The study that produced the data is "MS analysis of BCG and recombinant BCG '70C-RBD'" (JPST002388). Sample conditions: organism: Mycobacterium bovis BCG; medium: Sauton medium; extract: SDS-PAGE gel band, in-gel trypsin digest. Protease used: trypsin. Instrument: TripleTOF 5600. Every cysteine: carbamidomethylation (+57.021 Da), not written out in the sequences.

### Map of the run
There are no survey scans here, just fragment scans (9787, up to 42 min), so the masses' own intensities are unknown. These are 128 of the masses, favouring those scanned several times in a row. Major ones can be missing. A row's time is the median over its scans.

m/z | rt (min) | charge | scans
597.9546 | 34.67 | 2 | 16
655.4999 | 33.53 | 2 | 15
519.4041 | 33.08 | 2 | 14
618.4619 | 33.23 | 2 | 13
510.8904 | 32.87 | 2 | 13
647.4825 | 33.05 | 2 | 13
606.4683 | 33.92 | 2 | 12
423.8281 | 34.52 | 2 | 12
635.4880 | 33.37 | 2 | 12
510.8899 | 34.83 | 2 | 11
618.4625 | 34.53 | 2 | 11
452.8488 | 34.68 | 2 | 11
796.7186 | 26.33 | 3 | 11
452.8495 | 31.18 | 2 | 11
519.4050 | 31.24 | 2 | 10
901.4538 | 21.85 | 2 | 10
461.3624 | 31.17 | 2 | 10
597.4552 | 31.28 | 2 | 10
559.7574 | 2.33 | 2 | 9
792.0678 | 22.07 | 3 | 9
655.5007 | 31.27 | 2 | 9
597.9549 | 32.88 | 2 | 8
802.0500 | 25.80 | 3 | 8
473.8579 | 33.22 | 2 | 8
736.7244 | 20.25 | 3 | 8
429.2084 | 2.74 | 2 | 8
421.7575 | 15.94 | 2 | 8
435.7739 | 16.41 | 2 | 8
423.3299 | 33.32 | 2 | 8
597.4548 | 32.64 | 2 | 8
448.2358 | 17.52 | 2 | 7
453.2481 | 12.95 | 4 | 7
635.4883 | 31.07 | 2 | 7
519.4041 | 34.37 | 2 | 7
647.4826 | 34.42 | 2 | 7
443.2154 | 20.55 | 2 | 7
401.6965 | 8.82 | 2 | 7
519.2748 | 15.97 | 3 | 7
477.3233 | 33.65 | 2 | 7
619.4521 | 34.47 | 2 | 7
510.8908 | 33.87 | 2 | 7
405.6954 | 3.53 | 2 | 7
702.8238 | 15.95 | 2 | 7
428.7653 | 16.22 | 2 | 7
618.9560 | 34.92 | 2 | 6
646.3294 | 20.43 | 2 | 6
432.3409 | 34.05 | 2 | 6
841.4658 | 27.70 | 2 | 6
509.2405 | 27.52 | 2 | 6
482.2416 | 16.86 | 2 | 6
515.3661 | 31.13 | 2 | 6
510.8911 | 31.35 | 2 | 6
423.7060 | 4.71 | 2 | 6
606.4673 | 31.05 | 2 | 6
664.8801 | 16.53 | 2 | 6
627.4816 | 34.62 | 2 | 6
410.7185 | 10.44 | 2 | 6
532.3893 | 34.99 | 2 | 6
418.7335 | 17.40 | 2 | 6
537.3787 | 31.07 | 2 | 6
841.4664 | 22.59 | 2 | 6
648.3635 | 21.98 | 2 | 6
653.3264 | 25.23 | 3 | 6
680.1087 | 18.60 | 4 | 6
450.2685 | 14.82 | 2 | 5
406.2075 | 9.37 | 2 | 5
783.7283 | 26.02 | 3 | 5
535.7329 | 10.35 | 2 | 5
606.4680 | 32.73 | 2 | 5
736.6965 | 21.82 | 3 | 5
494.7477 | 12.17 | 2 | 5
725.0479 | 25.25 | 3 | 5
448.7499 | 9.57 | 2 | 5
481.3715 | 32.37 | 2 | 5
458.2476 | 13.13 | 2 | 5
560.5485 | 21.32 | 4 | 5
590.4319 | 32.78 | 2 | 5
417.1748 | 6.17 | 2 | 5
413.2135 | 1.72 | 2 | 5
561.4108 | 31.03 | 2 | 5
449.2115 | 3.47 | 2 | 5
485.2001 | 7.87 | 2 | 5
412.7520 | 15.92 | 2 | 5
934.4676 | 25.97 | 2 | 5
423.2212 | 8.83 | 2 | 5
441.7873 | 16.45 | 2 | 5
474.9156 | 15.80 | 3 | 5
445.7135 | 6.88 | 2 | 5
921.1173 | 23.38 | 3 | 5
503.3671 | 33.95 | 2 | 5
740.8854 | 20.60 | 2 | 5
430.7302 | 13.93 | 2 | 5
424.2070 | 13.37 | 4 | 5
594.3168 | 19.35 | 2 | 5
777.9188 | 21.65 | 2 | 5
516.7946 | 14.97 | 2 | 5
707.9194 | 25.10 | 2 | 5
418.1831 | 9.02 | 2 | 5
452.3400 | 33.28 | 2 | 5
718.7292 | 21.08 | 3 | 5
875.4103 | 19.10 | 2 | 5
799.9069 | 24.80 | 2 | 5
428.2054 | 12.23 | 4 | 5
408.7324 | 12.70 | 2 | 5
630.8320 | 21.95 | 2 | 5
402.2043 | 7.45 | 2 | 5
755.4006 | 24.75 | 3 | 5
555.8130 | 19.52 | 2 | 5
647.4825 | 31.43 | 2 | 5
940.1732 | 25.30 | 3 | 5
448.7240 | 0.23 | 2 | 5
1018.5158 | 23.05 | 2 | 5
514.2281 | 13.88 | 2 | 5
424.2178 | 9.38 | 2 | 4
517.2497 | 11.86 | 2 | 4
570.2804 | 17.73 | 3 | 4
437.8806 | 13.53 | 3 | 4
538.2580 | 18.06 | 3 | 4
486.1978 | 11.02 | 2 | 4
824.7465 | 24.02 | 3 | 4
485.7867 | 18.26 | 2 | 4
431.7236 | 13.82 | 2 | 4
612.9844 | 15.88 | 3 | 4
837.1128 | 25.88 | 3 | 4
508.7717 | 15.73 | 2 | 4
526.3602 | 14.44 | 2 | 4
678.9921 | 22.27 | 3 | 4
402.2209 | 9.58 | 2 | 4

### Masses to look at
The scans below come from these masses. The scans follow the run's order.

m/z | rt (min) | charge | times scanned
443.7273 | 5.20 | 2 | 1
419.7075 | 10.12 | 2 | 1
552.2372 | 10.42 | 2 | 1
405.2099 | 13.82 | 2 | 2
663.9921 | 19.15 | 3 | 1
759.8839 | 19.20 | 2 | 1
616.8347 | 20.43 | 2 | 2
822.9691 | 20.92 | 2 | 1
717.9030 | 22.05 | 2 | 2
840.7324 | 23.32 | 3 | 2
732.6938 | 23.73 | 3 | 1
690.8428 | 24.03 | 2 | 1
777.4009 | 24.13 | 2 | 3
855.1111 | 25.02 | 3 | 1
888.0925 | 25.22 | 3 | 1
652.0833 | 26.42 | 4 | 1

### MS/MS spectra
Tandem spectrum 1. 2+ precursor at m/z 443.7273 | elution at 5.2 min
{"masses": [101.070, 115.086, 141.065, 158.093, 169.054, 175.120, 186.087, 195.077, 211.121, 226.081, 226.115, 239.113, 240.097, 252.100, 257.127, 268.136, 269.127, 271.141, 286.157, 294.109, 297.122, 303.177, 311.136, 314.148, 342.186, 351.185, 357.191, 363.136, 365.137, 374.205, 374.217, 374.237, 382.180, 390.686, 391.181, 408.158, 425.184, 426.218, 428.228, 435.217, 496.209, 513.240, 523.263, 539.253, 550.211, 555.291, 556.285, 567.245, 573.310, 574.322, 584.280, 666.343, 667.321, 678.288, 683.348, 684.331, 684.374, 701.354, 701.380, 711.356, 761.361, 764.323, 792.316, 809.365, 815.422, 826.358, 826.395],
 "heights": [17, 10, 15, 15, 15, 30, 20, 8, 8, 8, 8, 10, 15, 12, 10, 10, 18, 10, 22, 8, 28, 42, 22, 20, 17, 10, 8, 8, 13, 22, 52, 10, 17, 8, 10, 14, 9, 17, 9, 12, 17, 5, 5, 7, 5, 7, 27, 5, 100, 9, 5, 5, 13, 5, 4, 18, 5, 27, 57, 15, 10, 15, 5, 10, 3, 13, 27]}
Annotated peaks: [(101.070, "Q immonium"), (158.093, "a2"), (175.120, "y1"), (186.087, "b2"), (257.127, "internal QQ"), (271.141, "internal QAA"), (286.157, "a3"), (297.122, "b3-NH3"), (303.177, "y2"), (314.148, "b3"), (351.185, "y6^2"), (357.191, "y3-NH3"), (374.217, "y3"), (425.184, "b4-NH3"), (428.228, "y4-NH3"), (435.217, "parent-NH3^2"), (496.209, "b5-NH3"), (513.240, "b5"), (556.285, "y5-NH3"), (567.245, "b6-NH3"), (573.310, "y5"), (574.322, "y5 M+1"), (584.280, "b6"), (684.331, "y6-NH3"), (701.380, "y6"), (815.422, "y7")]
Leading candidate: ANQQAAQR - 0.99

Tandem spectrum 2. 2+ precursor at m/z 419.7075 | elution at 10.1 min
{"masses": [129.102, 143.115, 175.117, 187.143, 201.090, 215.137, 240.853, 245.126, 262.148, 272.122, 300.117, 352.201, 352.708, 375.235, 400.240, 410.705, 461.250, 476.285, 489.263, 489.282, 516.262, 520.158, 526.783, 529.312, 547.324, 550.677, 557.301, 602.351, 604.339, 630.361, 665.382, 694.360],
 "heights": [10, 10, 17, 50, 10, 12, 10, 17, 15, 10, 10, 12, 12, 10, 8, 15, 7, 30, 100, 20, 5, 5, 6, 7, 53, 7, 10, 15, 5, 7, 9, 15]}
Annotated peaks: [(175.117, "y1"), (245.126, "y2-NH3"), (262.148, "y2"), (375.235, "y3"), (410.705, "parent-H2O^2"), (476.285, "y4"), (529.312, "y5-H2O"), (547.324, "y5"), (630.361, "y6-CH4SO"), (694.360, "y6")]
Leading candidate: GSM[Oxidation]ATISR - 0.99

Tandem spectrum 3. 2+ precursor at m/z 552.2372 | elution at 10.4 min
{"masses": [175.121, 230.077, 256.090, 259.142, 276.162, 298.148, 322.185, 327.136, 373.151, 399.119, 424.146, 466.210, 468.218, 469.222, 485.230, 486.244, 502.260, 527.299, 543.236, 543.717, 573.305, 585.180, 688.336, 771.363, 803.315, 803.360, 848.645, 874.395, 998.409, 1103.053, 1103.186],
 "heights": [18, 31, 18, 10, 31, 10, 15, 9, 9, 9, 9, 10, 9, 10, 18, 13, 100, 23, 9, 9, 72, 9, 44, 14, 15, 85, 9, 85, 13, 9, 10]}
Annotated peaks: [(175.121, "y1"), (230.077, "b2"), (259.142, "y2-NH3"), (276.162, "y2"), (399.119, "b4-NH3"), (485.230, "y4-NH3"), (502.260, "y4"), (543.236, "parent-H2O^2"), (543.717, "parent-NH3^2"), (573.305, "y5"), (585.180, "b6-NH3"), (688.336, "y6"), (803.360, "y7"), (874.395, "y8")]
Leading candidate: DNADDAPETR - 0.90

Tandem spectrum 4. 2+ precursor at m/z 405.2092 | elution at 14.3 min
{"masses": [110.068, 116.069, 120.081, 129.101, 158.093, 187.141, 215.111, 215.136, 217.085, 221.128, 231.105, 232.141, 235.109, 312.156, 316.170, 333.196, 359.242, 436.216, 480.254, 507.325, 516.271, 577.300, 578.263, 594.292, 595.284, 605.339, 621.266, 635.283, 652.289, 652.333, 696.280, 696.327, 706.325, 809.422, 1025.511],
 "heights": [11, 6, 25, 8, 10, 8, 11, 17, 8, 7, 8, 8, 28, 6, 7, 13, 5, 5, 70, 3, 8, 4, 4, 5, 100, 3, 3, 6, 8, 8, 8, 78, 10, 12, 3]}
Annotated peaks: [(120.081, "F immonium"), (158.093, "y1-NH3"), (187.141, "a2"), (215.111, "y2-NH3"), (215.136, "b2"), (232.141, "y2"), (312.156, "b3-H2O"), (316.170, "y3-NH3"), (333.196, "y3"), (480.254, "y4"), (578.263, "b5"), (595.284, "y5"), (635.283, "b6"), (696.327, "y6"), (809.422, "parent")]
Leading candidate: ITDFTGR - 0.99

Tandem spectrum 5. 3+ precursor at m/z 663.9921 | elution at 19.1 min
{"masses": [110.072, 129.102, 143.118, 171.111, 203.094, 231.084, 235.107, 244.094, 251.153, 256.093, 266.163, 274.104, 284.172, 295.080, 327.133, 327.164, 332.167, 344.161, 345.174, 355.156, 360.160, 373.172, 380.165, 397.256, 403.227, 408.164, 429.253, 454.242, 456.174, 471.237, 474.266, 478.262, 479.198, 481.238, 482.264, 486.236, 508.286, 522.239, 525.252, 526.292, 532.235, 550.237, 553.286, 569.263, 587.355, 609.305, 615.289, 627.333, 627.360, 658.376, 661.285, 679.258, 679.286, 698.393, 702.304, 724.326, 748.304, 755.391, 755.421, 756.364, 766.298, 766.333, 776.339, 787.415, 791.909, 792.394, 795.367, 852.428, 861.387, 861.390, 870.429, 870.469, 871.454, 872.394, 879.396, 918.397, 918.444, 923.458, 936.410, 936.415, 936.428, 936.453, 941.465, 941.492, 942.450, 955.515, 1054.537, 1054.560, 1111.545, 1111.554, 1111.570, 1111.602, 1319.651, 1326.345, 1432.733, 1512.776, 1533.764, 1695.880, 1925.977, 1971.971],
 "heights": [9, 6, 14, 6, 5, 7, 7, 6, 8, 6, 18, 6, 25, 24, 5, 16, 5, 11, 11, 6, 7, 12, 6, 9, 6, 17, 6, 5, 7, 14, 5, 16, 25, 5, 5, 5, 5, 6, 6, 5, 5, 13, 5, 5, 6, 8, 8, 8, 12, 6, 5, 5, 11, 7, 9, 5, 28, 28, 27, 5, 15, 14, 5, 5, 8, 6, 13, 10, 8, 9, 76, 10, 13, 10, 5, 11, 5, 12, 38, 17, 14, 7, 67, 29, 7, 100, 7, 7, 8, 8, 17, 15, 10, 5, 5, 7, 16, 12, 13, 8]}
Annotated peaks: [(110.072, "H immonium"), (129.102, "y1-H2O"), (143.118, "internal LG-CO"), (171.111, "internal LG"), (244.094, "internal ADG"), (251.153, "internal LH"), (266.163, "y2-H2O"), (284.172, "y2"), (295.080, "b2"), (332.167, "internal M[Oxidation]LA"), (344.161, "b3-CH4SO"), (380.165, "a3"), (397.256, "y3"), (408.164, "b3"), (471.237, "y9^2"), (479.198, "b4"), (481.238, "internal TELH"), (486.236, "b5-CH4SO"), (508.286, "y4-H2O"), (522.239, "a5"), (526.292, "y4"), (532.235, "b5-H2O"), (550.237, "b5"), (615.289, "b6-CH4SO"), (627.333, "y5"), (661.285, "b6-H2O"), (679.286, "b6"), (698.393, "y6"), (702.304, "b7-CH4SO"), (748.304, "b7-H2O"), (755.391, "y7"), (766.298, "b7"), (791.909, "y16^2"), (852.428, "y8-H2O"), (861.387, "b8-H2O"), (870.429, "y8"), (879.396, "b8"), (918.397, "b9-H2O"), (923.458, "y9-H2O"), (936.415, "b9"), (941.465, "y9"), (1054.560, "y10"), (1111.570, "y11"), (1695.880, "y17")]
Leading candidate: M[Oxidation]M[Oxidation]LAAESLGIADGATELHK - 0.99

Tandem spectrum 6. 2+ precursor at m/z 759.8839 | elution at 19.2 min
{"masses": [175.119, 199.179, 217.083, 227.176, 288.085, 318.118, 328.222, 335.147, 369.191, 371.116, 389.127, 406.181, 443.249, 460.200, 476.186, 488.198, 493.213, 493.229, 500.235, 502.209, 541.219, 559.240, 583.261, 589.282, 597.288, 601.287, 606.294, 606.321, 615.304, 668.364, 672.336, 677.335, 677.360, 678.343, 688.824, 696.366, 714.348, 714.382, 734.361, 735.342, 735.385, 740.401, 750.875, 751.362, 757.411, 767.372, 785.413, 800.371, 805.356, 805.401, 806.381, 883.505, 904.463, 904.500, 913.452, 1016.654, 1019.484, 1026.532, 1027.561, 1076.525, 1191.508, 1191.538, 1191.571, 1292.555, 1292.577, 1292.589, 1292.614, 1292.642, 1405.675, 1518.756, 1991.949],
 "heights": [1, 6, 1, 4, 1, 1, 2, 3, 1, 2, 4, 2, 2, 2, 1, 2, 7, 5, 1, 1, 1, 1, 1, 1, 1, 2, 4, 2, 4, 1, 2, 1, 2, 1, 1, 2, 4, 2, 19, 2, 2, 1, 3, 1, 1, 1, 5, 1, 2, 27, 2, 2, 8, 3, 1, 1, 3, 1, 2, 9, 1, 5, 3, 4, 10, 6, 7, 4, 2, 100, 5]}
Annotated peaks: [(175.119, "y1"), (199.179, "a2"), (217.083, "internal TD"), (227.176, "b2"), (288.085, "internal DGD"), (318.118, "y2-NH3"), (328.222, "b3"), (335.147, "y2"), (389.127, "internal TDGD"), (406.181, "y3"), (443.249, "b4"), (476.186, "y4-NH3"), (493.213, "y4"), (589.282, "y5-NH3"), (597.288, "b6-H2O"), (606.294, "y5"), (615.304, "b6"), (677.335, "y6"), (696.366, "b7-H2O"), (714.382, "b7"), (734.361, "y7"), (750.875, "parent-H2O^2"), (751.362, "parent-NH3^2"), (757.411, "a8"), (767.372, "b8-H2O"), (785.413, "b8"), (805.401, "y8"), (904.463, "y9"), (913.452, "b10"), (1019.484, "y10"), (1026.532, "b11"), (1076.525, "y11"), (1191.538, "y12"), (1292.589, "y13"), (1405.675, "y14"), (1518.756, "parent")]
Leading candidate: LITDGDVAGAISACR - 0.99

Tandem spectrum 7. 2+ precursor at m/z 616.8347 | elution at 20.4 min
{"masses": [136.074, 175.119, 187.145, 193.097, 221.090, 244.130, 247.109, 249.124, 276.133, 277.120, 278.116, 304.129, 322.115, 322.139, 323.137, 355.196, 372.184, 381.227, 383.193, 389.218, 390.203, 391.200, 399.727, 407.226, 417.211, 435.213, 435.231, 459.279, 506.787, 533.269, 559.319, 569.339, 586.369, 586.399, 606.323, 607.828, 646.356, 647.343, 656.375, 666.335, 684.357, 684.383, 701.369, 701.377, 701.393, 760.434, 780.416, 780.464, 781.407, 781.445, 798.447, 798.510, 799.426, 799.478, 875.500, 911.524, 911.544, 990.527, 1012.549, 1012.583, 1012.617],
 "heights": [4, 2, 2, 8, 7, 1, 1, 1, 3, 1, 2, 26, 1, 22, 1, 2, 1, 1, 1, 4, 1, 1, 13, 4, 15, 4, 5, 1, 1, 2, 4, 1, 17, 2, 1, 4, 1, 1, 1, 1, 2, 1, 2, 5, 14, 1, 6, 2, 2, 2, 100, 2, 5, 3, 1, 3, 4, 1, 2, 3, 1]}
Annotated peaks: [(136.074, "Y immonium"), (175.119, "y1"), (193.097, "a2"), (221.090, "b2"), (304.129, "b3-H2O"), (322.139, "b3"), (323.137, "b3 M+1"), (383.193, "internal LPN[Deamidated]G"), (399.727, "y7^2"), (407.226, "a4"), (417.211, "b4-H2O"), (435.231, "b4"), (506.787, "y9^2"), (569.339, "y5-NH3"), (586.369, "y5"), (607.828, "parent-H2O^2"), (684.357, "y6-NH3"), (701.393, "y6"), (781.407, "y7-NH3"), (798.447, "y7"), (911.524, "y8"), (1012.583, "y9")]
Leading candidate: GYTLPN[Deamidated]GLQLR - 0.99

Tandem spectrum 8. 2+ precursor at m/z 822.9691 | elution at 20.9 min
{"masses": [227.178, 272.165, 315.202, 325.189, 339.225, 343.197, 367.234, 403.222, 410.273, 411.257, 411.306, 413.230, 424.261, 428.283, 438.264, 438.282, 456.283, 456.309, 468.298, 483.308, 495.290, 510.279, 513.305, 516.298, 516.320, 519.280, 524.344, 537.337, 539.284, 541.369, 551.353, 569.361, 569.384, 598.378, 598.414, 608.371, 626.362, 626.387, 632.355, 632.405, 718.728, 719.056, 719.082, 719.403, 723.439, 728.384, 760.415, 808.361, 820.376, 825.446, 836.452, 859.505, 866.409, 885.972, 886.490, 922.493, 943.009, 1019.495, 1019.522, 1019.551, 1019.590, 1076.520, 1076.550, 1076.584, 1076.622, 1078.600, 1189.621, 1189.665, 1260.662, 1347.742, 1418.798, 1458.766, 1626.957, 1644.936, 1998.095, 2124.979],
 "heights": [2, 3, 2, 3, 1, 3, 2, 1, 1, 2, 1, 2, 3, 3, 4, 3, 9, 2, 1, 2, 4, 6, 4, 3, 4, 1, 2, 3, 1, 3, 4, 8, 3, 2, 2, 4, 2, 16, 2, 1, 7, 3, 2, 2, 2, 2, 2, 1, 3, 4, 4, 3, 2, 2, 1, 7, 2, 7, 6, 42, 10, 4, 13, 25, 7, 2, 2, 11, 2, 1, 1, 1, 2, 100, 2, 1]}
Annotated peaks: [(227.178, "b2"), (272.165, "internal IAS"), (343.197, "internal IASA"), (367.234, "b4-H2O"), (403.222, "y3"), (428.283, "a5"), (438.264, "b5-H2O"), (456.283, "b5"), (510.279, "y9^2"), (516.320, "y4"), (541.369, "a6"), (551.353, "b6-H2O"), (569.361, "b6"), (608.371, "b7-H2O"), (626.387, "b7"), (723.439, "b8"), (728.384, "y6"), (825.446, "y7"), (922.493, "y8"), (1019.551, "y9"), (1076.584, "y10"), (1189.665, "y11"), (1260.662, "y12"), (1347.742, "y13"), (1418.798, "y14"), (1644.936, "parent")]
Leading candidate: LIASALGPPPPDLVER - 0.99

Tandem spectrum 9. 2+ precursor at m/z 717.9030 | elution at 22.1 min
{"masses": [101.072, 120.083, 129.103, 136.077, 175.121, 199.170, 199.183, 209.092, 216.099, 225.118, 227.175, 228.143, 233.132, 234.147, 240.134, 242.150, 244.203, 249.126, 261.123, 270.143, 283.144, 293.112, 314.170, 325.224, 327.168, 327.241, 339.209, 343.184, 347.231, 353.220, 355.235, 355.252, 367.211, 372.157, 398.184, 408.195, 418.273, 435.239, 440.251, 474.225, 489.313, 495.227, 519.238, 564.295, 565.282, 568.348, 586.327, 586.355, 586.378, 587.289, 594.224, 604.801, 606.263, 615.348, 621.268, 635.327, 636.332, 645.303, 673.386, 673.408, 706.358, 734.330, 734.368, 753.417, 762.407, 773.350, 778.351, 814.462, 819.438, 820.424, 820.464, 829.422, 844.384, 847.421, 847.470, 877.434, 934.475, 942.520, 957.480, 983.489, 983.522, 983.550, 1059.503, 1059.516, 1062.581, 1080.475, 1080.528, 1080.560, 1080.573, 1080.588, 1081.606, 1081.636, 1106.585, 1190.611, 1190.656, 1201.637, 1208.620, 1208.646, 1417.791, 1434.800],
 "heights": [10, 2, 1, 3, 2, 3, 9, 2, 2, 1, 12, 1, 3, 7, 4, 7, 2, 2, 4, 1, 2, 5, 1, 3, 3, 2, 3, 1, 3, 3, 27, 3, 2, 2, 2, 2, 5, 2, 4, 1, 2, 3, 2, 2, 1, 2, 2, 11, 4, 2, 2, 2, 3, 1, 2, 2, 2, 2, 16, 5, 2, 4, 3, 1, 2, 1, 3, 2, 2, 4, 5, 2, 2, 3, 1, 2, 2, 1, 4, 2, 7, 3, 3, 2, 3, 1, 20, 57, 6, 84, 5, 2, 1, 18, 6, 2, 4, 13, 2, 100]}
Annotated peaks: [(101.072, "Q immonium"), (120.083, "F immonium"), (129.103, "y1-H2O"), (136.077, "Y immonium"), (199.183, "a2"), (227.175, "b2"), (234.147, "y2"), (240.134, "internal PAA"), (327.168, "internal SPAA"), (327.241, "a3"), (347.231, "y3"), (353.220, "internal PAAL"), (355.235, "b3"), (408.195, "internal PYF"), (418.273, "y4"), (440.251, "internal PAALS"), (489.313, "y5"), (495.227, "internal PYFS"), (568.348, "y6-H2O"), (586.355, "y6"), (604.801, "y11^2"), (615.348, "b5"), (673.386, "y7"), (762.407, "b6"), (820.464, "y8"), (983.522, "y9"), (1062.581, "y10-H2O"), (1080.573, "y10"), (1190.611, "y11-H2O"), (1201.637, "b11"), (1208.620, "y11"), (1434.800, "parent")]
Leading candidate: ILQPYFSPAALSK - 0.99

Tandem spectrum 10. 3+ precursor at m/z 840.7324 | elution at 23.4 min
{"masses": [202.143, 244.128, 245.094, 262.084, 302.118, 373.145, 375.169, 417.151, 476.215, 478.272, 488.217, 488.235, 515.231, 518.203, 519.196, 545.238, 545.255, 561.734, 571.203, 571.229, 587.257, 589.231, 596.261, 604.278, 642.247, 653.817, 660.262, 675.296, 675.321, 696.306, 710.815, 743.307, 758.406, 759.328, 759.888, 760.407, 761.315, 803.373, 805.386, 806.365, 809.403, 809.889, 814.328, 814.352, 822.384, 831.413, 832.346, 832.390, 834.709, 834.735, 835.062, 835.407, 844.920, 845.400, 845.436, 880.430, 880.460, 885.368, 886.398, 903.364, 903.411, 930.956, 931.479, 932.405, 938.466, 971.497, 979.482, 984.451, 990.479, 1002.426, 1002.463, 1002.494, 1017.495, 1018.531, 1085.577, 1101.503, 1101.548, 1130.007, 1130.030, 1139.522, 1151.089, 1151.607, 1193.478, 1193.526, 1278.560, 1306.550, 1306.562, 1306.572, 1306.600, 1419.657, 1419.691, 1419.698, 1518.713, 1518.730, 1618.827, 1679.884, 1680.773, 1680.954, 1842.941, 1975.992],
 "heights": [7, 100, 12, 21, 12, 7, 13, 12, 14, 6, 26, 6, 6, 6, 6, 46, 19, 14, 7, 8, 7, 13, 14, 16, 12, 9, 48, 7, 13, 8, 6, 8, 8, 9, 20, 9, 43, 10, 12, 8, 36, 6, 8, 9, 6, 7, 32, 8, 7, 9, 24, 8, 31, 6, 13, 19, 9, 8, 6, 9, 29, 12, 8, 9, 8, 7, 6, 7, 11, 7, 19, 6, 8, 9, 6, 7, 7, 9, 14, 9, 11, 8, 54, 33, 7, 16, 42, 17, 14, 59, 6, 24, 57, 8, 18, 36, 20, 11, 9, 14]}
Annotated peaks: no ion series assigned
Leading candidate: unassigned

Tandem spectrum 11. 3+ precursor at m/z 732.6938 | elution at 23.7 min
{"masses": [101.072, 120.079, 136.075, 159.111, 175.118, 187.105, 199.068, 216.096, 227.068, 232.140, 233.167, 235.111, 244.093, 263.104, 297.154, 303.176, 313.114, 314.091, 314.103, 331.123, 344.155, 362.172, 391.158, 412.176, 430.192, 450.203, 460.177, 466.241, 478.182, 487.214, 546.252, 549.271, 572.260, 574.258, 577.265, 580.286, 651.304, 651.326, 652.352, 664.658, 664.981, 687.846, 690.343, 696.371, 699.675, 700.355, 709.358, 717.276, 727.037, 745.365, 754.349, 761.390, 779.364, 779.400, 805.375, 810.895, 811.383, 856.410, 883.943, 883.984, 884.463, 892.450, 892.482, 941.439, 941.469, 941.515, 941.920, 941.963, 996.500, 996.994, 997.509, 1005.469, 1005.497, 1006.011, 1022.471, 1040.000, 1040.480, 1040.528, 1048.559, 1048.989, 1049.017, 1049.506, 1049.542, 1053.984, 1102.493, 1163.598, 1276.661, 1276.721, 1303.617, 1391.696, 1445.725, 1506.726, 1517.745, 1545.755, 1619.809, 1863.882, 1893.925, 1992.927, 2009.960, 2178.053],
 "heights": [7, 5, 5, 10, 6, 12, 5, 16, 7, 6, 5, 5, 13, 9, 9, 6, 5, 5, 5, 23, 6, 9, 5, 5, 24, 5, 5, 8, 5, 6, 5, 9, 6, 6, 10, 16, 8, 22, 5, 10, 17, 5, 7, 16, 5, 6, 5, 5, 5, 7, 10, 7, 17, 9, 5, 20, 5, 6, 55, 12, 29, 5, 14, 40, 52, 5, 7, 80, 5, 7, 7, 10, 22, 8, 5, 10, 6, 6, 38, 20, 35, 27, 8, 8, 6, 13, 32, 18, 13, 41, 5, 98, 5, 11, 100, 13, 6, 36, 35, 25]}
Annotated peaks: [(101.072, "Q immonium"), (120.079, "F immonium"), (136.075, "Y immonium"), (159.111, "a2"), (175.118, "y1"), (187.105, "b2"), (216.096, "internal SQ"), (232.140, "y2"), (235.111, "internal YA"), (244.093, "internal QD"), (263.104, "internal DF"), (297.154, "b3-H2O"), (303.176, "y3"), (313.114, "internal SQD-H2O"), (331.123, "internal SQD"), (391.158, "internal QDF"), (412.176, "b4-H2O"), (430.192, "b4"), (466.241, "y4"), (549.271, "a5"), (577.265, "b5"), (580.286, "y5"), (651.326, "y6"), (687.846, "y12-NH3^2"), (690.343, "b6"), (696.371, "y12^2"), (699.675, "y18^3"), (700.355, "b12-H2O^2"), (709.358, "b12^2"), (727.037, "parent-NH3^3"), (745.365, "y13-NH3^2"), (779.364, "y7"), (805.375, "b7"), (883.943, "y15^2"), (892.450, "y8"), (941.469, "y16^2"), (941.963, "y16^2 M+1"), (996.500, "y17-H2O^2"), (996.994, "y17-NH3^2"), (997.509, "y17-NH3^2 M+1"), (1005.497, "y17^2"), (1006.011, "y17^2 M+1"), (1040.000, "y18-H2O^2"), (1040.480, "y18-NH3^2"), (1048.559, "y9"), (1049.017, "y18^2"), (1049.506, "y18^2 M+1"), (1163.598, "y10"), (1276.661, "y11"), (1391.696, "y12"), (1506.726, "y13"), (1517.745, "a13"), (1545.755, "b13"), (1619.809, "y14"), (1863.882, "y16-H2O"), (1893.925, "b16"), (1992.927, "y17-NH3"), (2009.960, "y17")]
Leading candidate: VSQDFLDDLDRLQANYAGR - 0.99

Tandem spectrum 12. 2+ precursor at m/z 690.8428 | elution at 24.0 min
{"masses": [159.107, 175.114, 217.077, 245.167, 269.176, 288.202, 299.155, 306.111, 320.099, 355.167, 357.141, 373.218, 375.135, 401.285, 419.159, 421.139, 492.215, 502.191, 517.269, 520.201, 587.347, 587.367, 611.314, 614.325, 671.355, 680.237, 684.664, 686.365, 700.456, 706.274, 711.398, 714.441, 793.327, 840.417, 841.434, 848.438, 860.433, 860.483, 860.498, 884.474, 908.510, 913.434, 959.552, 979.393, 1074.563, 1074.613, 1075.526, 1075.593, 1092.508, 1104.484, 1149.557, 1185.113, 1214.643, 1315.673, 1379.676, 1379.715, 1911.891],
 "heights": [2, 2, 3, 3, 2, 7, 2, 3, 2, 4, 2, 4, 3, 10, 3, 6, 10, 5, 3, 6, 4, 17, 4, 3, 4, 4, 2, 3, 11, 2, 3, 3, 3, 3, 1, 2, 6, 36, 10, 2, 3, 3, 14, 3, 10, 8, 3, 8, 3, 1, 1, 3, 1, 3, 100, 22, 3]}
Annotated peaks: [(175.114, "y1"), (288.202, "y2"), (306.111, "b3"), (357.141, "b4-CH4SO"), (375.135, "internal DVC"), (401.285, "y3"), (419.159, "internal GM[Oxidation]DV"), (421.139, "b4"), (492.215, "a5"), (502.191, "b5-H2O"), (520.201, "b5"), (587.367, "y4"), (611.314, "y9^2"), (680.237, "b6"), (700.456, "y5"), (793.327, "b7"), (860.483, "y6"), (959.552, "y7"), (979.393, "b8"), (1074.563, "y8"), (1092.508, "b9"), (1214.643, "y10-CH4SO"), (1379.676, "parent")]
Leading candidate: TGM[Oxidation]DVCLWLLR picked at isotope +1 - 0.99

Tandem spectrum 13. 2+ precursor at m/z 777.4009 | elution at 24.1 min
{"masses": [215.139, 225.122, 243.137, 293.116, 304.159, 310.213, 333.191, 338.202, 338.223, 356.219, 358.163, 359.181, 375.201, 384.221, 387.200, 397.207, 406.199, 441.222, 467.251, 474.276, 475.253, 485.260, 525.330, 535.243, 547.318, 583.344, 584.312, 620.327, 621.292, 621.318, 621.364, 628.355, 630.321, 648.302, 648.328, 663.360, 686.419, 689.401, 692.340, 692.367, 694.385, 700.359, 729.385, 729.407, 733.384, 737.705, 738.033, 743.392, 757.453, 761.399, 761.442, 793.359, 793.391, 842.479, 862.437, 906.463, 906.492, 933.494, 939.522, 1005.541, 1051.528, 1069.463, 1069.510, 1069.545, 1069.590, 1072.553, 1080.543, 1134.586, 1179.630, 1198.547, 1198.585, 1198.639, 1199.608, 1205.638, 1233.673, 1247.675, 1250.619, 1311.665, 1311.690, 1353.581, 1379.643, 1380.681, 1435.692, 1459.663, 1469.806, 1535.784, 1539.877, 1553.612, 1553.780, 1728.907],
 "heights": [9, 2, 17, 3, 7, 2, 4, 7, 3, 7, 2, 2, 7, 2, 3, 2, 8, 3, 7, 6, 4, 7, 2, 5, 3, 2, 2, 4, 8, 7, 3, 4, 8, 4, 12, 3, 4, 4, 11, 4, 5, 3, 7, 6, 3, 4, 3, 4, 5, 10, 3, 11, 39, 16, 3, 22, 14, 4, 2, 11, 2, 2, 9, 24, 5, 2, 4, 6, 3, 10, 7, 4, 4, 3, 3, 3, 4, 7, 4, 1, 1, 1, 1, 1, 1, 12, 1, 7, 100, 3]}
Annotated peaks: [(215.139, "a2"), (225.122, "b2-H2O"), (243.137, "b2"), (293.116, "internal EY"), (304.159, "y2"), (338.202, "b3-H2O"), (356.219, "b3"), (358.163, "y3-NH3"), (375.201, "y3"), (397.207, "y7^2"), (406.199, "internal LEY"), (467.251, "b4-H2O"), (474.276, "y4"), (485.260, "b4"), (620.327, "a5"), (621.292, "y5"), (630.321, "b5-H2O"), (648.328, "b5"), (692.340, "y6"), (729.385, "y7-CH4SO"), (743.392, "b6-H2O"), (761.399, "b6"), (793.391, "y7"), (842.479, "y8-CH4SO"), (862.437, "b7"), (906.463, "y8"), (933.494, "b8"), (1005.541, "y9-CH4SO"), (1051.528, "y9-H2O"), (1069.545, "y9"), (1080.543, "b9"), (1134.586, "y10-CH4SO"), (1179.630, "b10"), (1198.585, "y10"), (1199.608, "y10 M+1"), (1247.675, "y11-CH4SO"), (1250.619, "b11"), (1311.665, "y11"), (1379.643, "b12"), (1553.780, "parent")]
Leading candidate: ELLEYLTAM[Oxidation]VAER - 0.90

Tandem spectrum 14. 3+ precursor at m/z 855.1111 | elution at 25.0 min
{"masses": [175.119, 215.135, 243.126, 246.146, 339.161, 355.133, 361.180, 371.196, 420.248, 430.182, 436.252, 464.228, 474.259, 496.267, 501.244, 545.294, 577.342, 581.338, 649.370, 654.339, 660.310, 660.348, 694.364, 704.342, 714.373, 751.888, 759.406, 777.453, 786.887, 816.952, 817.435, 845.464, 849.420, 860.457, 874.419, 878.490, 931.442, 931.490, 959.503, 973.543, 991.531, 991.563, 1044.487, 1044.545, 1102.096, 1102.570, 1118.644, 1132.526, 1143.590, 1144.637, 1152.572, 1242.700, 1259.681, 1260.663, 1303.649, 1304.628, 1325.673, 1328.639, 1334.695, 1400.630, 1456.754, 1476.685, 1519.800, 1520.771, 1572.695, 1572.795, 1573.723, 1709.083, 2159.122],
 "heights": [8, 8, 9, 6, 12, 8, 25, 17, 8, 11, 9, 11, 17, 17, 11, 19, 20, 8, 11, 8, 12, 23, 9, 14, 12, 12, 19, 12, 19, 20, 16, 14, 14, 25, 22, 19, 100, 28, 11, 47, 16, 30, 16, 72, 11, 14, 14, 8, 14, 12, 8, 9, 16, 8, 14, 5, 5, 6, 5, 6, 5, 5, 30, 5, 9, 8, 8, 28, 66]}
Annotated peaks: [(175.119, "y1"), (361.180, "y3"), (371.196, "y7-H2O^2"), (430.182, "internal PTAC"), (474.259, "y4"), (496.267, "b10^2"), (545.294, "y5"), (577.342, "b6"), (660.348, "y6"), (759.406, "y7"), (777.453, "b8"), (786.887, "y15^2"), (816.952, "b16^2"), (845.464, "b17^2"), (849.420, "parent-NH3^3"), (860.457, "b9-H2O"), (874.419, "y8"), (878.490, "b9"), (931.442, "y9"), (973.543, "b10-H2O"), (991.563, "b10"), (1044.545, "y10"), (1102.096, "b22^2"), (1143.590, "y11"), (1242.700, "b13-H2O"), (1260.663, "b13"), (1303.649, "y12"), (1519.800, "b15"), (1572.795, "y15")]
Leading candidate: AHAIALAETLPTACVLGDVDALADR - 0.99

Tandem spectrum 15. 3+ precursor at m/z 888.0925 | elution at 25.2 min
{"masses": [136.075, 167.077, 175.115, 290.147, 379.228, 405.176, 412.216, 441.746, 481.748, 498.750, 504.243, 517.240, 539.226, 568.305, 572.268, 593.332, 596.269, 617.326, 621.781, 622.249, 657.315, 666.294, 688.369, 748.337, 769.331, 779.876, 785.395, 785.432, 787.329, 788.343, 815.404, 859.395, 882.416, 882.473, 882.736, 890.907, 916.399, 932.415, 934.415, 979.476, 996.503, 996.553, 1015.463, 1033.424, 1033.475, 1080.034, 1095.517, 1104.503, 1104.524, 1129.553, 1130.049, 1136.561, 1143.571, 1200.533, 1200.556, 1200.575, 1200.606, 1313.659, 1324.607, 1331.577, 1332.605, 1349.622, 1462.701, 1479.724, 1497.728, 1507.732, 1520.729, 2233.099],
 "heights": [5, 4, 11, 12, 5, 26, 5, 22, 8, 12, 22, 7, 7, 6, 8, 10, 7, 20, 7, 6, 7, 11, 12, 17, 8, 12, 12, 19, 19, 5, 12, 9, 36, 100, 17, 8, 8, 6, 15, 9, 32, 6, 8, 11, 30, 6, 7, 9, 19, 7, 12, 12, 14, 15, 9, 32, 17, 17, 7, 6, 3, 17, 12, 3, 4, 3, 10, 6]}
Annotated peaks: [(136.075, "Y immonium"), (175.115, "y1"), (290.147, "y2"), (405.176, "y3"), (441.746, "y8^2"), (498.750, "y9^2"), (504.243, "y4"), (539.226, "b4"), (572.268, "y10^2"), (593.332, "internal PPALVD"), (617.326, "y5"), (657.315, "y12^2"), (688.369, "y6"), (769.331, "b6-H2O"), (779.876, "y15^2"), (785.432, "y7"), (787.329, "b6"), (788.343, "b6 M+1"), (815.404, "y16^2"), (882.416, "parent-NH3^3"), (882.473, "y8"), (882.736, "parent-NH3^3 M+1"), (916.399, "b7-H2O"), (934.415, "b7"), (979.476, "y9-NH3"), (996.503, "y9"), (1015.463, "b8-H2O"), (1033.475, "b8"), (1104.503, "b9"), (1136.561, "y11-CH4SO"), (1143.571, "y10"), (1200.575, "y11"), (1313.659, "y12"), (1331.577, "b12-H2O"), (1349.622, "b12"), (1462.701, "b13")]
Leading candidate: YLDM[Oxidation]FTFVASSALGM[Oxidation]NPPALVDDR - 0.99

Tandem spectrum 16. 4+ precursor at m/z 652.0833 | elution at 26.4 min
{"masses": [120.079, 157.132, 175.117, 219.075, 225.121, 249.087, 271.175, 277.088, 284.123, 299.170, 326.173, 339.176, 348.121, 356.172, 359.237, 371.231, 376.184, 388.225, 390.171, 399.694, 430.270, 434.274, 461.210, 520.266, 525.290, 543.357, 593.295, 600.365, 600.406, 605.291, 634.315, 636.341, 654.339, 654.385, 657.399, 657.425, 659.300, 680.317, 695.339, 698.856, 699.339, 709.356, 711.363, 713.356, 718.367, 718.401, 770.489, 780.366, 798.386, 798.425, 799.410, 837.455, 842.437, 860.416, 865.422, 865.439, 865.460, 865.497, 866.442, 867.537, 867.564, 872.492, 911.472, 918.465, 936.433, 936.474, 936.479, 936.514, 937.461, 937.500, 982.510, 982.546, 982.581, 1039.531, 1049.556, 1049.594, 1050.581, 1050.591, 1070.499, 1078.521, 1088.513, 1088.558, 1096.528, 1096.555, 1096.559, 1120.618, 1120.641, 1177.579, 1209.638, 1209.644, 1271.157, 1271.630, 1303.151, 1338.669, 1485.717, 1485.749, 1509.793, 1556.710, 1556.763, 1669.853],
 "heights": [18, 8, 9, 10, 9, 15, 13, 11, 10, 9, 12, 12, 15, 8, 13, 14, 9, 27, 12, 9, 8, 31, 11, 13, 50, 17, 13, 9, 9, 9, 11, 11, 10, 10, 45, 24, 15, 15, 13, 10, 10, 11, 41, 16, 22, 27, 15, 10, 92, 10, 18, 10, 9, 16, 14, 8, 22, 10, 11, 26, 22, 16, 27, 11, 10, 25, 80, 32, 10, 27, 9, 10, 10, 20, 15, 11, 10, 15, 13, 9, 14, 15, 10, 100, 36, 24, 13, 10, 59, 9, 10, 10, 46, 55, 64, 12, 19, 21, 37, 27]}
Annotated peaks: [(120.079, "F immonium"), (175.117, "y1"), (249.087, "internal M[Oxidation]T"), (277.088, "internal M[Oxidation]E"), (299.170, "internal LGGA"), (348.121, "internal AM[Oxidation]E"), (356.172, "y7^2"), (376.184, "internal DIF"), (388.225, "y4"), (390.171, "internal M[Oxidation]EL"), (399.694, "y8^2"), (461.210, "internal LAM[Oxidation]E"), (520.266, "y11^2"), (525.290, "y5"), (605.291, "b5"), (634.315, "b11^2"), (636.341, "y6-H2O"), (654.339, "y6"), (654.385, "b6-CH4SO"), (698.856, "b12^2"), (711.363, "y7"), (718.367, "b6"), (780.366, "y8-H2O"), (798.386, "y8"), (837.455, "a7"), (865.439, "b7"), (872.492, "b8-CH4SO"), (911.472, "y9"), (918.465, "b8-H2O"), (936.479, "b8"), (982.510, "y10"), (1039.531, "y11"), (1049.556, "b9"), (1078.521, "y12-H2O"), (1096.555, "y12"), (1120.618, "b10"), (1209.638, "y13"), (1303.151, "parent^2"), (1338.669, "y14"), (1485.717, "y15"), (1509.793, "b13"), (1556.763, "y16"), (1669.853, "y17")]
Leading candidate: KLM[Oxidation]TDIFALAM[Oxidation]ELGGAISGEHGVGR - 0.99

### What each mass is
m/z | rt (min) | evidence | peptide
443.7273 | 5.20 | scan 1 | ANQQAAQR
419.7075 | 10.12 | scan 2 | GSM[Oxidation]ATISR
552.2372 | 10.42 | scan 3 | DNADDAPETR
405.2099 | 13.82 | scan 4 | ITDFTGR
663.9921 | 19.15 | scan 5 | M[Oxidation]M[Oxidation]LAAESLGIADGATELHK
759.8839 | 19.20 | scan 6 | LITDGDVAGAISACR
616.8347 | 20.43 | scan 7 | GYTLPN[Deamidated]GLQLR
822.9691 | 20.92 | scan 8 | LIASALGPPPPDLVER
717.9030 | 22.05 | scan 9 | ILQPYFSPAALSK
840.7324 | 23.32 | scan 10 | unknown
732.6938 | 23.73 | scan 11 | VSQDFLDDLDRLQANYAGR
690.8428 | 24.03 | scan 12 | TGM[Oxidation]DVCLWLLR picked at isotope +1
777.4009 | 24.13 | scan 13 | ELLEYLTAM[Oxidation]VAER
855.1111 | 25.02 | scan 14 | AHAIALAETLPTACVLGDVDALADR
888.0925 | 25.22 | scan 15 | YLDM[Oxidation]FTFVASSALGM[Oxidation]NPPALVDDR
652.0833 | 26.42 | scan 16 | KLM[Oxidation]TDIFALAM[Oxidation]ELGGAISGEHGVGR